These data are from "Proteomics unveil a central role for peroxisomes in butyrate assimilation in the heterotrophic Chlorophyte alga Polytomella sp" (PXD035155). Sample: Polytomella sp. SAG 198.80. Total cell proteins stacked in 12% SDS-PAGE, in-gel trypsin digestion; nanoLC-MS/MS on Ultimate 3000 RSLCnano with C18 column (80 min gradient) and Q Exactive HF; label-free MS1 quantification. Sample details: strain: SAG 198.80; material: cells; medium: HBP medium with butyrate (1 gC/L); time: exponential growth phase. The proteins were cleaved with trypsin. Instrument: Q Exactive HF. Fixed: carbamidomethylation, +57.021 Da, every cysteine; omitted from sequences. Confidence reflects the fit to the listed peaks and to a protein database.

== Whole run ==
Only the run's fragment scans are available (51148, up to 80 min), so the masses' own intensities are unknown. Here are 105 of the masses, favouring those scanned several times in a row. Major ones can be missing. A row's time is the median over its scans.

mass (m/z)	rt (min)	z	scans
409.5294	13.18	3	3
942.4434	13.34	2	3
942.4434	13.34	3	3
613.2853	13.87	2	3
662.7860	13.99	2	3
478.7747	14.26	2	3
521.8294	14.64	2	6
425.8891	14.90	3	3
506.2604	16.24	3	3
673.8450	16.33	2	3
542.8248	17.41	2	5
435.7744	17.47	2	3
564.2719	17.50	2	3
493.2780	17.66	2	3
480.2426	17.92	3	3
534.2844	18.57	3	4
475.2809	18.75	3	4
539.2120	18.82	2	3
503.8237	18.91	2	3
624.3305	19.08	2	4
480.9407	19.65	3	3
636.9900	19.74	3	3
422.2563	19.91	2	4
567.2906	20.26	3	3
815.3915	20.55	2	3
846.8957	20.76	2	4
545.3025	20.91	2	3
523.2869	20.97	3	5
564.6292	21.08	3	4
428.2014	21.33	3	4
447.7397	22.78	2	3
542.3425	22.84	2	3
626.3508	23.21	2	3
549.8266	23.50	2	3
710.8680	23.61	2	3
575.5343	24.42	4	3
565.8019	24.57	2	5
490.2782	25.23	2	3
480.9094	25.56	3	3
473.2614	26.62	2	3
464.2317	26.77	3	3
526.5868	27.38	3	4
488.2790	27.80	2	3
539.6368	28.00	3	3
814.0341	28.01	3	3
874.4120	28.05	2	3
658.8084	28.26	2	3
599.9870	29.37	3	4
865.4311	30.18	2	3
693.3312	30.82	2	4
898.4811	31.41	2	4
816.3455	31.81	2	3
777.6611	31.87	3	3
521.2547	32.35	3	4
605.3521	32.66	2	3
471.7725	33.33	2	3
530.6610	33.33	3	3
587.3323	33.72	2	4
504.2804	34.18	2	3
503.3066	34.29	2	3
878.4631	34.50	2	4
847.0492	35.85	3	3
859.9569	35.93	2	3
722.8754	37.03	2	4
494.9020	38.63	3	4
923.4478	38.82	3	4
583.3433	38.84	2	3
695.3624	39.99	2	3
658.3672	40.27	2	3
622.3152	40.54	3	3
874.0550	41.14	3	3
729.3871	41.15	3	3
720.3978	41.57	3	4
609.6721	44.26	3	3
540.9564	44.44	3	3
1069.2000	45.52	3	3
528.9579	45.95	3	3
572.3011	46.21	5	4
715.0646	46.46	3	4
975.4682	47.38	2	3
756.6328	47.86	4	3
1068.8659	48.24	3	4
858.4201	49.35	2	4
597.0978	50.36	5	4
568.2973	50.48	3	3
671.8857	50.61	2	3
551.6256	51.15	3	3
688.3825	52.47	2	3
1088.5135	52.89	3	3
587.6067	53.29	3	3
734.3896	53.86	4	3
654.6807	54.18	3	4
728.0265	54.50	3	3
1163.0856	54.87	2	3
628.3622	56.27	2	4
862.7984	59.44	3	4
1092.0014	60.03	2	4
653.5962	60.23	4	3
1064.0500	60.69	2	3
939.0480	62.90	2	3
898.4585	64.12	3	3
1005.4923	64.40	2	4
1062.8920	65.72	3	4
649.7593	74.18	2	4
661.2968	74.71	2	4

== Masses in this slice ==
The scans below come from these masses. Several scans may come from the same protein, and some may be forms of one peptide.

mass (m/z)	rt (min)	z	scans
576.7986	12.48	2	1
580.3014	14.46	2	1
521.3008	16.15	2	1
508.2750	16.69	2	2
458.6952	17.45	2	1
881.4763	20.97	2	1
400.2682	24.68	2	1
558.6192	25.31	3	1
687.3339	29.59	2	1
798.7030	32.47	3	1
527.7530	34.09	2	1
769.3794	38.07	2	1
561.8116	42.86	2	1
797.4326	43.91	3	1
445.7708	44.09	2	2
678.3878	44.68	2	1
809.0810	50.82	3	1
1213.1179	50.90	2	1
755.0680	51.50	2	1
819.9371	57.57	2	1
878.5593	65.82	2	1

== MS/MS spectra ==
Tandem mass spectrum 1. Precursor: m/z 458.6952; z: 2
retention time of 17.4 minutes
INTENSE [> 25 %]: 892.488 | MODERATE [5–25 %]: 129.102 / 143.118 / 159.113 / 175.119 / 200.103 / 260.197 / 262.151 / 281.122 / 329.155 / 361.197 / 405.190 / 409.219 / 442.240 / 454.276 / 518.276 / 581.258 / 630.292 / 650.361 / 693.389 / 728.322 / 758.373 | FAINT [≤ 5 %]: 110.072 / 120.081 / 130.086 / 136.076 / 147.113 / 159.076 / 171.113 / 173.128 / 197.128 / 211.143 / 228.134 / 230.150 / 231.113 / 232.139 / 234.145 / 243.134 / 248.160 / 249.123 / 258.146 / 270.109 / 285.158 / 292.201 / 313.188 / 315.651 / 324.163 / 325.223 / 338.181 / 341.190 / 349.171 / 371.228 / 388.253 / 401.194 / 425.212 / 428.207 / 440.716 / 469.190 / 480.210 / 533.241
Assigned peaks: nothing assigned
Assignment: not identified

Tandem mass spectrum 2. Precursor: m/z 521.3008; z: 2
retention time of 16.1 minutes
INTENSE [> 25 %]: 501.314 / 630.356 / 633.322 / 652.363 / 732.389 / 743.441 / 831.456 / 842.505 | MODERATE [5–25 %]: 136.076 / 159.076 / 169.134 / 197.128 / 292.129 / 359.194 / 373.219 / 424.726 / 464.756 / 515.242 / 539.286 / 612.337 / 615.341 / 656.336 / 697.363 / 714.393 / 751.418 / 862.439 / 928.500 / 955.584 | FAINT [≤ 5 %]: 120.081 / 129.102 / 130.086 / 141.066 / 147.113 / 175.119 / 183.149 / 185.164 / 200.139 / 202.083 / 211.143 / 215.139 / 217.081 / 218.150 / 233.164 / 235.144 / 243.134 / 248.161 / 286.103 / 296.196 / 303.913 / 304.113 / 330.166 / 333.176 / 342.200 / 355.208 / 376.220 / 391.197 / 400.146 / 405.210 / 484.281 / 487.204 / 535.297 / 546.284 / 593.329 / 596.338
Assigned peaks:
147.113,y1
218.150,y2
333.176,y3
546.284,y5
633.322,y6
732.389,y7
831.456,y8
928.500,y9
464.756,y9²⁺
211.143,b2
129.102,y1-H2O
130.086,y1-NH3
200.139,y2-H2O
593.329,b6-NH3
183.149,a2
296.196,internal PVV
596.338,internal PVVSNV
Assignment: IPVVSNVDAK - near certain
Source protein: Malonyl-CoA:ACP transacylase (MAT) domain-containing protein (PPAR00522_LOCUS7849, A0A6U0V705, Polytomella parva)

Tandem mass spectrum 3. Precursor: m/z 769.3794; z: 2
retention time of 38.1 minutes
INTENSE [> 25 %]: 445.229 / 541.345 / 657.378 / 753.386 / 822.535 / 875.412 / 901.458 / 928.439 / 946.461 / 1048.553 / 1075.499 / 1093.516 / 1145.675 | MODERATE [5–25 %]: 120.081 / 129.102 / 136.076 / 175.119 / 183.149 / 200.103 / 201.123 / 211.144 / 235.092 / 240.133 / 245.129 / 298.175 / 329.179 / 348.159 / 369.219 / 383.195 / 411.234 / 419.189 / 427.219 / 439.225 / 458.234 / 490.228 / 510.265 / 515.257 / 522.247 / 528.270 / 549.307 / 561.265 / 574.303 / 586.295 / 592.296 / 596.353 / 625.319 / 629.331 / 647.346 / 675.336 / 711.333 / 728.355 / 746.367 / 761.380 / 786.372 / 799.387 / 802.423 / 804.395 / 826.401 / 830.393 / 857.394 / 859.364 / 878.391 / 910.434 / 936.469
Assigned peaks:
235.092,y2
445.229,y4
592.296,y5
528.270,b5
675.336,b6
804.395,b7
875.412,b8
946.461,b9
1093.516,b10
427.219,y4-H2O
240.133,b2-H2O
439.225,b4-H2O
510.265,b5-H2O
786.372,b7-H2O
928.439,b9-H2O
647.346,a6
298.175,internal PLS
419.189,internal AAFE
120.081,F immonium
Assignment: EKQAAFEAAFPLSE - near certain
Source protein: Uncharacterized protein (PPAR00522_LOCUS350, A0A7S0UMB8, Polytomella parva)

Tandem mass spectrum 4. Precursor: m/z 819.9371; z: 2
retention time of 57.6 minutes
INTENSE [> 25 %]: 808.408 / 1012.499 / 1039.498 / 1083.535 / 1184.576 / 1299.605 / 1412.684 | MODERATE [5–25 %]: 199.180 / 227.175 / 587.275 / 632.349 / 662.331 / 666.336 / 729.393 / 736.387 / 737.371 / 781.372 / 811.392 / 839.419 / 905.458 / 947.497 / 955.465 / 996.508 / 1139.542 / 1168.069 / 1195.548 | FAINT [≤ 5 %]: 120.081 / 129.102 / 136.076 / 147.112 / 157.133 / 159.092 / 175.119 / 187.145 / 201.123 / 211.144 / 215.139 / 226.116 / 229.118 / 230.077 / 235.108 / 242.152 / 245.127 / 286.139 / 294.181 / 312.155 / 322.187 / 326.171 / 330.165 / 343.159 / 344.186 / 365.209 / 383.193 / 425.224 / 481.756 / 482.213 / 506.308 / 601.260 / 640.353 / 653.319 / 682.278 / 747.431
Assigned peaks:
175.119,y1
322.187,y2
506.308,y4
666.336,y5
737.371,y6
808.408,y7
955.465,y8
1012.499,y9
1083.535,y10
1184.576,y11
1299.605,y12
1412.684,y13
227.175,b2
199.180,a2
201.123,internal LD-CO
229.118,internal LD
312.155,internal LDT-H2O
330.165,internal LDT
120.081,F immonium
Assignment: LLLDTAGFAACAIFR - near certain
Source protein: Aminoglycoside phosphotransferase domain-containing protein (PPAR00522_LOCUS1400, A0A7S0Y9Z9, Polytomella parva)

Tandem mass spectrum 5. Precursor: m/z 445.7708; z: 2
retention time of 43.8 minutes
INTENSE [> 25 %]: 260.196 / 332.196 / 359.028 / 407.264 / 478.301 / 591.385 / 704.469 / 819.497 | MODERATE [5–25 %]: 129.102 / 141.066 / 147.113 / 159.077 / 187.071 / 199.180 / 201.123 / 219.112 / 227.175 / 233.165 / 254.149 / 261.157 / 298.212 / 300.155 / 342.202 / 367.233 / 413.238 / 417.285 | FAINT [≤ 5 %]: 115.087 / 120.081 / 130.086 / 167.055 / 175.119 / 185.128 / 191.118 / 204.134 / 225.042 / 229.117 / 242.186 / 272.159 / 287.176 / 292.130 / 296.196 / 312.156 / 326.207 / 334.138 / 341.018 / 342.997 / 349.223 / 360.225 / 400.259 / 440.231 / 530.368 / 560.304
Assigned peaks:
147.113,y1
260.196,y2
407.264,y3
478.301,y4
591.385,y5
296.196,y5²⁺
704.469,y6
819.497,y7
187.071,b2
300.155,b3
413.238,b4
129.102,y1-H2O
130.086,y1-NH3
242.186,y2-H2O
159.077,a2
272.159,a3
185.128,internal IA
191.118,internal AF-CO
199.180,internal LI-CO
201.123,internal DL-CO
219.112,internal AF
227.175,internal LI
229.117,internal DL
233.165,internal FL-CO
261.157,internal FL
298.212,internal LIA
332.196,internal IAF
342.202,internal DLI
120.081,F immonium
Assignment: ADLIAFLK - near certain
Source protein: Cytochrome c domain-containing protein (PPAR00522_LOCUS827, A0A7S0UK03, Polytomella parva)

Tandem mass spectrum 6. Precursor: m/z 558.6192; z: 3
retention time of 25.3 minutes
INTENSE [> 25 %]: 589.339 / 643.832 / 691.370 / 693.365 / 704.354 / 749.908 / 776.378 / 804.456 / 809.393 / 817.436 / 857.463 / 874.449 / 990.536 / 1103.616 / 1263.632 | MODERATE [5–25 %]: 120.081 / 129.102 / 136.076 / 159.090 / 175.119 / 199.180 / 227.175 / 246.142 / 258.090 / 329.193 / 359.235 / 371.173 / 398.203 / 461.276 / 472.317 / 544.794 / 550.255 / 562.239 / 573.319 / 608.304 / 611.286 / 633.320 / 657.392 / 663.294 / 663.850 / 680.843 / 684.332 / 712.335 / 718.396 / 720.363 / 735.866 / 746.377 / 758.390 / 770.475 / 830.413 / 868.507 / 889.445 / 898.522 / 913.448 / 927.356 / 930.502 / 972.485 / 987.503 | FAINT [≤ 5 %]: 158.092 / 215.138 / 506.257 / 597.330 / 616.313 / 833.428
Assigned peaks:
175.119,y1
461.276,y4
691.370,y6
804.456,y7
990.536,y8
1103.616,y9
1263.632,y10
680.843,y11²⁺
735.866,y12-H2O²⁺
158.092,a2
371.173,internal PCL
159.090,W immonium
Assignment: NAQPCLWLTETGKR - near certain
Source protein: Eukaryotic translation initiation factor 3 subunit I (PPAR00522_LOCUS12993, A0A7S0V0Y0, Polytomella parva)

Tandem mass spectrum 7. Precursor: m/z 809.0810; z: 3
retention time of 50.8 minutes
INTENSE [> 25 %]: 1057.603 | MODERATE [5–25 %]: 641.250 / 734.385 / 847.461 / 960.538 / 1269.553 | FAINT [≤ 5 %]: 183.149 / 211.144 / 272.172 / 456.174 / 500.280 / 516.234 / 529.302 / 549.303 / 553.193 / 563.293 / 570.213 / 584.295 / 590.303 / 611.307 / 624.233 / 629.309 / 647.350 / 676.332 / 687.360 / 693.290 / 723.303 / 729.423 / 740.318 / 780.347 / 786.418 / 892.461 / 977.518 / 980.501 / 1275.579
Assigned peaks:
272.172,y2
500.280,y4
647.350,y5
734.385,y6
847.461,y7
960.538,y8
1057.603,y9
529.302,y9²⁺
516.234,b5
629.309,b6
1269.553,b13
611.307,b6-H2O
183.149,internal LP-CO
211.144,internal LP
570.213,internal PEGGDN
Assignment: LTEDGLPEGGDNAVPIISFEVPR - very likely
Source protein: Eukaryotic translation initiation factor 3 subunit I (PPAR00522_LOCUS12993, A0A7S0V0Y0, Polytomella parva)

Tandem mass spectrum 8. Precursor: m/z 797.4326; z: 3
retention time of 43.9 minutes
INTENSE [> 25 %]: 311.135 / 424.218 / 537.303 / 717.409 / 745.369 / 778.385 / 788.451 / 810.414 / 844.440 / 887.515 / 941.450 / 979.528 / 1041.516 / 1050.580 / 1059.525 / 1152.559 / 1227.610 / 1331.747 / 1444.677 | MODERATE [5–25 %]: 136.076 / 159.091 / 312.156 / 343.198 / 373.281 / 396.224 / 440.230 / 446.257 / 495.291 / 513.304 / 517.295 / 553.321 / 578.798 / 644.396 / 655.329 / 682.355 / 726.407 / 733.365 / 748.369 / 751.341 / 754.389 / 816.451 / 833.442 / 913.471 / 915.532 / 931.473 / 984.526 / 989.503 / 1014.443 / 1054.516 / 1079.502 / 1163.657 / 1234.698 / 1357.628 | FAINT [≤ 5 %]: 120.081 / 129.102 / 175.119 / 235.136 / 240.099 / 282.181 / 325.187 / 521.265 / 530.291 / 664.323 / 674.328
Assigned peaks:
446.257,y4
517.295,y5
717.409,y7
788.451,y8
887.515,y9
1050.580,y10
1163.657,y11
1234.698,y12
1331.747,y13
674.328,b6
745.369,b7
844.440,b8
931.473,b9
1059.525,b10
578.798,b11²⁺
1227.610,b12
129.102,y1-H2O
913.471,b9-H2O
1041.516,b10-H2O
521.265,b10-H2O²⁺
282.181,internal PAI
343.198,internal ASLA
136.076,Y immonium
Assignment: KELDSTAVSQPAIYVASLAAVEK - near certain
Source protein: Malonyl-CoA:ACP transacylase (MAT) domain-containing protein (PPAR00522_LOCUS7849, A0A6U0V705, Polytomella parva)

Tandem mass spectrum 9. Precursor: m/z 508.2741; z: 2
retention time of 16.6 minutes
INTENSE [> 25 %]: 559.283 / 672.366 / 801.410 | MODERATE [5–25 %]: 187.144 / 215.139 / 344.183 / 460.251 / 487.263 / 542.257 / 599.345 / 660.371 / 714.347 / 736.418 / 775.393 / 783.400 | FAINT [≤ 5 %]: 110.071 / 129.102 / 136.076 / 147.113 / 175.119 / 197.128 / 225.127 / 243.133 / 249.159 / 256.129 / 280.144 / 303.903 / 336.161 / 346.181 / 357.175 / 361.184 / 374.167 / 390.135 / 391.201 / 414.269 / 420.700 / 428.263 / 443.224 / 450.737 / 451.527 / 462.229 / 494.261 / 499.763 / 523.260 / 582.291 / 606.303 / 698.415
Assigned peaks:
175.119,y1
462.229,y4
559.283,y5
280.144,y5²⁺
672.366,y6
801.410,y7
215.139,b2
344.183,b3
374.167,y3-NH3
542.257,y5-NH3
783.400,y7-H2O
197.128,b2-H2O
187.144,a2
499.763,prec-NH3²⁺
243.133,internal LE
256.129,internal PAS
Assignment: TLELPASER - near certain
Source protein: Uncharacterized protein (PPAR00522_LOCUS401, A0A7S0UJE5, Polytomella parva)

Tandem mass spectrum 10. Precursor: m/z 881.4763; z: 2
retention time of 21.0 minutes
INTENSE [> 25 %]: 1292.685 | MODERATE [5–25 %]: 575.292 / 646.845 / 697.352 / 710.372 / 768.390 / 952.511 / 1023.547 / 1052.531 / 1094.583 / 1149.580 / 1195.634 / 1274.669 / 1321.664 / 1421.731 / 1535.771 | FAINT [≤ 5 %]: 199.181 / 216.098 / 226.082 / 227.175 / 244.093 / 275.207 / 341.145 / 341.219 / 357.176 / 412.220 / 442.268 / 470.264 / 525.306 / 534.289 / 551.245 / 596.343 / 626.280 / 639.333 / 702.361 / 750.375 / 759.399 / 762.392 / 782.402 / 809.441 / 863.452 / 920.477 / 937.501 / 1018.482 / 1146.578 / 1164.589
Assigned peaks:
275.207,y2
534.289,y5
697.352,y6
768.390,y7
952.511,y9
1023.547,y10
1094.583,y11
1195.634,y12
1292.685,y13
646.845,y13²⁺
1421.731,y14
1535.771,y15
227.175,b2
341.219,b3
470.264,b4
750.375,y7-H2O
1274.669,y13-H2O
702.361,y14-H2O²⁺
199.181,a2
442.268,a4
216.098,internal NE-CO
226.082,internal NE-H2O
244.093,internal NE
341.145,internal NEP
357.176,internal INE
412.220,internal PTAAA
525.306,internal PTAAAI
Assignment: IINEPTAAAIAYGSDKK - likely

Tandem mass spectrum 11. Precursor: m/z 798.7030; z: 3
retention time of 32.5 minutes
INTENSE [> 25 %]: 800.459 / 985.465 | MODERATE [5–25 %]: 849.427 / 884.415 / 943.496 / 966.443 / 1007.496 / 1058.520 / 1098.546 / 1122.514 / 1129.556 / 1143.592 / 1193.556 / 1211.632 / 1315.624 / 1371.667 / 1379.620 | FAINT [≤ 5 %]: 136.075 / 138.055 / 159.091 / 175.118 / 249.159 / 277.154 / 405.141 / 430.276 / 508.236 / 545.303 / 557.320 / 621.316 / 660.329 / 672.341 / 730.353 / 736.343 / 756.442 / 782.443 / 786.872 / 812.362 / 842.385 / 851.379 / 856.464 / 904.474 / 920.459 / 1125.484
Assigned peaks:
175.118,y1
430.276,y4
545.303,y5
660.329,y6
884.415,y8
985.465,y9
1098.546,y10
1211.632,y11
1371.667,y12
786.872,y14²⁺
966.443,y17²⁺
277.154,b2
842.385,y15-H2O²⁺
249.159,a2
136.075,Y immonium
159.091,W immonium
Assignment: IYWTEENSCLITSHDDGVVR - near certain
Source protein: Eukaryotic translation initiation factor 3 subunit I (PPAR00522_LOCUS12993, A0A7S0V0Y0, Polytomella parva)

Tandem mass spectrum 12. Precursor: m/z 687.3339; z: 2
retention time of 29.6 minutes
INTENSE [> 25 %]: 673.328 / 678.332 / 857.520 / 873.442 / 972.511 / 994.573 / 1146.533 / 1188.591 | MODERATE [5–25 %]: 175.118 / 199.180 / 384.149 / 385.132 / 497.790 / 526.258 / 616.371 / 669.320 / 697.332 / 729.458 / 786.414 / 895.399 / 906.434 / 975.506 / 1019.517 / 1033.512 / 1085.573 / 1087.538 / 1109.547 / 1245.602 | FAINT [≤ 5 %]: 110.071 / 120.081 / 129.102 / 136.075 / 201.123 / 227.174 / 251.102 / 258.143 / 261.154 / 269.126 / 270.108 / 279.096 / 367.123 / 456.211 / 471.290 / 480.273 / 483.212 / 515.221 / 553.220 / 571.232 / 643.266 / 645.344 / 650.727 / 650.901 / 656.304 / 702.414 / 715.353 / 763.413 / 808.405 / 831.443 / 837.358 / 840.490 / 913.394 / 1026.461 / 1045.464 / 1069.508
Assigned peaks:
175.118,y1
526.258,y4
673.328,y5
786.414,y6
873.442,y7
972.511,y8
1087.538,y9
1188.591,y10
1245.602,y11
656.304,y5-NH3
269.126,b3-H2O
270.108,b3-NH3
384.149,b4-H2O
385.132,b4-NH3
571.232,b6-NH3
678.332,prec-H2O²⁺
201.123,internal SI
251.102,internal YS
120.081,F immonium
136.075,Y immonium
Assignment: QGTDVSIFTYSR - very likely
Source protein: pyruvate dehydrogenase (acetyl-transferring) (PPAR00522_LOCUS17302, A0A7S0VAF1, Polytomella parva)

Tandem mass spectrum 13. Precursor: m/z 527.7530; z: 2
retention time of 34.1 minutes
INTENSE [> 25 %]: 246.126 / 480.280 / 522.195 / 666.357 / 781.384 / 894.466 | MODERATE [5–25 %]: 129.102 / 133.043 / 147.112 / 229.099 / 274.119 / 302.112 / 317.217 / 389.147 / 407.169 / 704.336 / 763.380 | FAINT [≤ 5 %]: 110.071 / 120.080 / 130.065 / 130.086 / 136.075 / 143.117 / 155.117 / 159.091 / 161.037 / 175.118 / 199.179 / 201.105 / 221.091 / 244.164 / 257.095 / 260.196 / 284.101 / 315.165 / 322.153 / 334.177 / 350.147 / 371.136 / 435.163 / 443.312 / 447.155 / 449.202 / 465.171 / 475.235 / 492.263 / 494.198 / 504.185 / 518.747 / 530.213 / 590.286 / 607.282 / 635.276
Assigned peaks:
147.112,y1
260.196,y2
317.217,y3
480.280,y4
666.357,y5
781.384,y6
894.466,y7
274.119,b2
389.147,b3
129.102,y1-H2O
130.086,y1-NH3
763.380,y6-H2O
371.136,b3-H2O
133.043,a1
246.126,a2
518.747,prec-H2O²⁺
221.091,internal YG
302.112,internal DW
322.153,internal WY-CO
334.177,internal YGL
350.147,internal WY
407.169,internal WYG
465.171,internal DWY
522.195,internal DWYG
136.075,Y immonium
159.091,W immonium
Assignment: CLDWYGLK - near certain
Source protein: Uncharacterized protein (PPAR00522_LOCUS350, A0A7S0UMB8, Polytomella parva)

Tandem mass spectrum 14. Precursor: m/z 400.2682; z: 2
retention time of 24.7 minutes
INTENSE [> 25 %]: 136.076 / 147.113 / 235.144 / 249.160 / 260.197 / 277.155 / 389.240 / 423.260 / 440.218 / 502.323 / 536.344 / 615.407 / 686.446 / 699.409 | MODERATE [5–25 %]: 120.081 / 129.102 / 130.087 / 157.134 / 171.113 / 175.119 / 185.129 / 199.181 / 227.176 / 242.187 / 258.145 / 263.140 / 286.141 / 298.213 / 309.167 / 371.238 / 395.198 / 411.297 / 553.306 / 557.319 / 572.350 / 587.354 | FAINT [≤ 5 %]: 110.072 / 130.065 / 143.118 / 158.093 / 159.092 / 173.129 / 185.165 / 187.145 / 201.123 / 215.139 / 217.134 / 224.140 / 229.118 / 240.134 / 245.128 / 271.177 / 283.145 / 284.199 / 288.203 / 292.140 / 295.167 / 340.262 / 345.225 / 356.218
Assigned peaks:
147.113,y1
260.197,y2
389.240,y3
502.323,y4
615.407,y5
686.446,y6
185.129,b2
298.213,b3
411.297,b4
129.102,y1-H2O
130.087,y1-NH3
242.187,y2-H2O
157.134,a2
356.218,internal LLE
Assignment: IALLELK - near certain
Source protein: Uncharacterized protein (PPAR00522_LOCUS1057, A0A7S0YDN6, Polytomella parva)

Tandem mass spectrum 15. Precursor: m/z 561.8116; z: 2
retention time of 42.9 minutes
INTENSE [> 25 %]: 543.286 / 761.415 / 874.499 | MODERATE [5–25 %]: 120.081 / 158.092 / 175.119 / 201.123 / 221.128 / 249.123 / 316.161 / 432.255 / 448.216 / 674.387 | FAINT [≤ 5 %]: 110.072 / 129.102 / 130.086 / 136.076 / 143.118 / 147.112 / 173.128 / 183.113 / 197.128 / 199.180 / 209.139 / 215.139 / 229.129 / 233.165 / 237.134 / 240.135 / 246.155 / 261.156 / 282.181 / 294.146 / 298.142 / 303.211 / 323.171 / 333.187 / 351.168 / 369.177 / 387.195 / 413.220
Assigned peaks:
175.119,y1
448.216,y4
674.387,y6
761.415,y7
874.499,y8
249.123,b2
158.092,y1-NH3
543.286,y5-H2O
221.128,a2
173.128,internal LS-CO
183.113,internal LS-H2O
201.123,internal LS
120.081,F immonium
Assignment: TFLSLLGSER - very likely
Source protein: TOG domain-containing protein (PPAR00522_LOCUS19826, A0A7S0VRT2, Polytomella parva)

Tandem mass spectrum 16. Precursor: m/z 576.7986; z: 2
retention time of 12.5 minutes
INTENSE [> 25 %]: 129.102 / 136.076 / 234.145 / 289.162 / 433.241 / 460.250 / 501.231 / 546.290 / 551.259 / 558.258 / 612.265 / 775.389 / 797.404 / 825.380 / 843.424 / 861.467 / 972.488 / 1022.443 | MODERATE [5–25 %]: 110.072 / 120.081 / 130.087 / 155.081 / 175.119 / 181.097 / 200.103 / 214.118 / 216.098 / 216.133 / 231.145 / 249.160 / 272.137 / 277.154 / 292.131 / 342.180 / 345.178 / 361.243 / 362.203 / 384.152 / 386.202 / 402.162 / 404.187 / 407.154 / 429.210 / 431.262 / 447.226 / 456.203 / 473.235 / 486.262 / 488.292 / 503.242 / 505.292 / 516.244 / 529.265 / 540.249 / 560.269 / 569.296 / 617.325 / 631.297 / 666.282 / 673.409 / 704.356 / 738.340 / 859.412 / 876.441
Assigned peaks:
431.262,y4
546.290,y5
617.325,y6
704.356,y7
775.389,y8
876.441,y9
277.154,b2
129.102,y1-H2O
130.087,y1-NH3
529.265,y5-NH3
859.412,y9-NH3
249.160,a2
136.076,Y immonium
Assignment: LYTASADGNLK - near certain
Source protein: Eukaryotic translation initiation factor 3 subunit I (PPAR00522_LOCUS12993, A0A7S0V0Y0, Polytomella parva)

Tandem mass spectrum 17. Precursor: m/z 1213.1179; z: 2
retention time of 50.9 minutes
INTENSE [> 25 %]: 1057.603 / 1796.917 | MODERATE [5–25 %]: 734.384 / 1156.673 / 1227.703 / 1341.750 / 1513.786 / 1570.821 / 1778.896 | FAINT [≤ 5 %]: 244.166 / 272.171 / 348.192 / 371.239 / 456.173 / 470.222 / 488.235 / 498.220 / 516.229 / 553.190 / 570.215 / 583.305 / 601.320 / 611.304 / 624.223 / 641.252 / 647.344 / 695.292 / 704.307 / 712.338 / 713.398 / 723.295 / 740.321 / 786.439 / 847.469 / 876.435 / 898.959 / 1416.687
The same neutral mass as scan 7, in a different charge state and at about the same time. Recurring here: that scan's b5, y2, y5, y6, y7 and y9.
Assigned peaks:
272.171,y2
371.239,y3
647.344,y5
734.384,y6
847.469,y7
1057.603,y9
1156.673,y10
1227.703,y11
1341.750,y12
1513.786,y14
1570.821,y15
1796.917,y17
898.959,y17²⁺
516.229,b5
1778.896,b18
498.220,b5-H2O
611.304,b6-H2O
488.235,a5
348.192,internal ISF
456.173,internal PEGGD
570.215,internal PEGGDN
Assignment: LTEDGLPEGGDNAVPIISFEVPR - near certain
Source protein: Eukaryotic translation initiation factor 3 subunit I (PPAR00522_LOCUS12993, A0A7S0V0Y0, Polytomella parva)

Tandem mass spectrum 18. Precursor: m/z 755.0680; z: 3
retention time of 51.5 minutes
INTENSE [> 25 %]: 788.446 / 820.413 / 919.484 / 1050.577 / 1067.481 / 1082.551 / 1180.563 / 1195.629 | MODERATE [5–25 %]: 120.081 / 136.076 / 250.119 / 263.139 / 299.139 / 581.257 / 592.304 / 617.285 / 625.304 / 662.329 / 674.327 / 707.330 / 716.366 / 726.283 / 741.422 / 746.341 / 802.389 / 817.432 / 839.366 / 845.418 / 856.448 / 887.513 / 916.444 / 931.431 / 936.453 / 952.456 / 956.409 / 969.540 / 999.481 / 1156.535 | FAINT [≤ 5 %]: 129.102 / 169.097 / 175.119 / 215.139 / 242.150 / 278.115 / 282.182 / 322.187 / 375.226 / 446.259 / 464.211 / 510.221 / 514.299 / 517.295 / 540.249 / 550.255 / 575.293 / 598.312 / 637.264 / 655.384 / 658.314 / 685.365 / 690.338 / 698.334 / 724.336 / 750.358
Assigned peaks:
375.226,y3
446.259,y4
517.295,y5
788.446,y8
887.513,y9
1050.577,y10
931.431,b9
129.102,y1-H2O
698.334,b7-H2O
215.139,a2
136.076,Y immonium
Assignment: ELDSTAVSQPAIYVASLAAVEK picked at isotope +1 - very likely
Source protein: Malonyl-CoA:ACP transacylase (MAT) domain-containing protein (PPAR00522_LOCUS7849, A0A6U0V705, Polytomella parva)

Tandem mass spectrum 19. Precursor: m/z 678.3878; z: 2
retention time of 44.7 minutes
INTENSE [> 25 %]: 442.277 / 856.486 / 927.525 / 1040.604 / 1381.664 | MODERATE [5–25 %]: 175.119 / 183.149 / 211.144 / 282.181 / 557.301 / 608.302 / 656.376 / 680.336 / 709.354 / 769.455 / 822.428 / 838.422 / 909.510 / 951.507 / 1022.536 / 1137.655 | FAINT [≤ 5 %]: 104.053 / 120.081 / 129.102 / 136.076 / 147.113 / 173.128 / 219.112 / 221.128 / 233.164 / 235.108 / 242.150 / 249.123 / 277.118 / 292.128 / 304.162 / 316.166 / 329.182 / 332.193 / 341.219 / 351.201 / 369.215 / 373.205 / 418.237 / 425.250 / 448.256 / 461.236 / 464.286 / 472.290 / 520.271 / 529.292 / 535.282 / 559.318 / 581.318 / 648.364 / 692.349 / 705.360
Assigned peaks:
175.119,y1
442.277,y4
557.301,y5
656.376,y6
769.455,y7
856.486,y8
927.525,y9
1040.604,y10
1137.655,y11
219.112,b2
316.166,b3
425.250,y4-NH3
909.510,y9-H2O
183.149,internal PL-CO
211.144,internal PL
282.181,internal APL
369.215,internal PLAS
120.081,F immonium
Assignment: FAPLASIVDPAVR - near certain
Source protein: Aminoglycoside phosphotransferase domain-containing protein (PPAR00522_LOCUS1400, A0A7S0Y9Z9, Polytomella parva)

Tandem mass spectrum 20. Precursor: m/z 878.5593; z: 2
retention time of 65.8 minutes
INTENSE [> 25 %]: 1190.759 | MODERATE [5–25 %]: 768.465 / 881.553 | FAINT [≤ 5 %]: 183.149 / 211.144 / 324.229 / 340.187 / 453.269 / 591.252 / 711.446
Assigned peaks:
711.446,y6
768.465,y7
881.553,y8
1190.759,y11
340.187,b3
453.269,b4
183.149,internal PL-CO
211.144,internal PL
324.229,internal PLL
Assignment: IEPLLPVLLGPLVINR - very likely
Source protein: TOG domain-containing protein (PPAR00522_LOCUS19826, A0A7S0VRT2, Polytomella parva)

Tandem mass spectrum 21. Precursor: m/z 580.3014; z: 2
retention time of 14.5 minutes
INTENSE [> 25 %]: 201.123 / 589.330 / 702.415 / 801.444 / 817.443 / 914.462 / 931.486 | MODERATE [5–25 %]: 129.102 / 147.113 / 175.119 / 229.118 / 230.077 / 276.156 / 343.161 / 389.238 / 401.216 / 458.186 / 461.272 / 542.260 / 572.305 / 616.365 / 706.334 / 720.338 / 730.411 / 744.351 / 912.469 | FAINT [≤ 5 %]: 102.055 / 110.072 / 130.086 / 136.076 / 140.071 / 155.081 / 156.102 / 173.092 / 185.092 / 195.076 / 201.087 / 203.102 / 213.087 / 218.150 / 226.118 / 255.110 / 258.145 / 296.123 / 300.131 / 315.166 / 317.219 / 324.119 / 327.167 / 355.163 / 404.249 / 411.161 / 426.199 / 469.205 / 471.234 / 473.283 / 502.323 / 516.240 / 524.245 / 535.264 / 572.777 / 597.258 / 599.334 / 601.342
Assigned peaks:
147.113,y1
218.150,y2
317.219,y3
404.249,y4
461.272,y5
589.330,y6
702.415,y7
817.443,y8
931.486,y9
229.118,b2
343.161,b3
458.186,b4
129.102,y1-H2O
130.086,y1-NH3
572.305,y6-NH3
914.462,y9-NH3
201.123,a2
315.166,a3
230.077,internal ND
258.145,internal SVA
Assignment: DINDIQGSVAK - near certain
Source protein: Uncharacterized protein (PPAR00522_LOCUS401, A0A7S0UJE5, Polytomella parva)
Apparently also in the isolation window: ETEANNLLEK (2+), giving y2 276.156, y3 389.238, y4 502.323, y5 616.365, y6 730.411, y7 801.444

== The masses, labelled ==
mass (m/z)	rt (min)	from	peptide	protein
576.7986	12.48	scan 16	LYTASADGNLK	Eukaryotic translation initiation factor 3 subunit I (A0A7S0V0Y0)
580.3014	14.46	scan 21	DINDIQGSVAK	Uncharacterized protein (A0A7S0UJE5)
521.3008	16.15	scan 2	IPVVSNVDAK	Malonyl-CoA:ACP transacylase (MAT) domain-containing protein (A0A6U0V705)
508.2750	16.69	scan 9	TLELPASER	Uncharacterized protein (A0A7S0UJE5)
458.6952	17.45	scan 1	unknown	-
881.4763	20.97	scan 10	IINEPTAAAIAYGSDKK (uncertain)	-
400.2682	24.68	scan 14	IALLELK	Uncharacterized protein (A0A7S0YDN6)
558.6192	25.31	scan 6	NAQPCLWLTETGKR	Eukaryotic translation initiation factor 3 subunit I (A0A7S0V0Y0)
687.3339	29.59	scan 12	QGTDVSIFTYSR	pyruvate dehydrogenase (acetyl-transferring) (A0A7S0VAF1)
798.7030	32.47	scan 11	IYWTEENSCLITSHDDGVVR	Eukaryotic translation initiation factor 3 subunit I (A0A7S0V0Y0)
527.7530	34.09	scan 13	CLDWYGLK	Uncharacterized protein (A0A7S0UMB8)
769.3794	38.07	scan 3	EKQAAFEAAFPLSE	Uncharacterized protein (A0A7S0UMB8)
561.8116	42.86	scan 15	TFLSLLGSER	TOG domain-containing protein (A0A7S0VRT2)
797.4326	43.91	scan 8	KELDSTAVSQPAIYVASLAAVEK	Malonyl-CoA:ACP transacylase (MAT) domain-containing protein (A0A6U0V705)
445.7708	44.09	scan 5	ADLIAFLK	Cytochrome c domain-containing protein (A0A7S0UK03)
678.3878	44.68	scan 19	FAPLASIVDPAVR	Aminoglycoside phosphotransferase domain-containing protein (A0A7S0Y9Z9)
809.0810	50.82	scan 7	LTEDGLPEGGDNAVPIISFEVPR	Eukaryotic translation initiation factor 3 subunit I (A0A7S0V0Y0)
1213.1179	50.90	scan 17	LTEDGLPEGGDNAVPIISFEVPR	Eukaryotic translation initiation factor 3 subunit I (A0A7S0V0Y0)
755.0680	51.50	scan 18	ELDSTAVSQPAIYVASLAAVEK picked at isotope +1	Malonyl-CoA:ACP transacylase (MAT) domain-containing protein (A0A6U0V705)
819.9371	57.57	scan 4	LLLDTAGFAACAIFR	Aminoglycoside phosphotransferase domain-containing protein (A0A7S0Y9Z9)
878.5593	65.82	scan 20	IEPLLPVLLGPLVINR	TOG domain-containing protein (A0A7S0VRT2)

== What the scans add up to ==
- Scans 2, 8 and 18: 3 peptides of Malonyl-CoA:ACP transacylase (MAT) domain-containing protein (PPAR00522_LOCUS7849, A0A6U0V705, Polytomella parva). These scans cover residues 99-121 and 279-288 of its 352 residues.
- Scans 3 and 13: 2 peptides of Uncharacterized protein (PPAR00522_LOCUS350, A0A7S0UMB8, Polytomella parva). These scans cover residues 74-81 and 87-100 of its 100 residues.
- Scans 4 and 19: 2 peptides of Aminoglycoside phosphotransferase domain-containing protein (PPAR00522_LOCUS1400, A0A7S0Y9Z9, Polytomella parva). These scans cover residues 165-179 and 187-199 of its 267 residues.
- Scans 6, 7, 11, 16 and 17: 4 peptides of Eukaryotic translation initiation factor 3 subunit I (PPAR00522_LOCUS12993, A0A7S0V0Y0, Polytomella parva). These scans cover residues 31-44, 67-77, 127-149 and 160-179 of its 333 residues.
- Scans 9 and 21: 2 peptides of Uncharacterized protein (PPAR00522_LOCUS401, A0A7S0UJE5, Polytomella parva). These scans cover residues 63-82 of its 123 residues.
- Scans 15 and 20: 2 peptides of TOG domain-containing protein (PPAR00522_LOCUS19826, A0A7S0VRT2, Polytomella parva). These scans cover residues 173-198 of its 548 residues.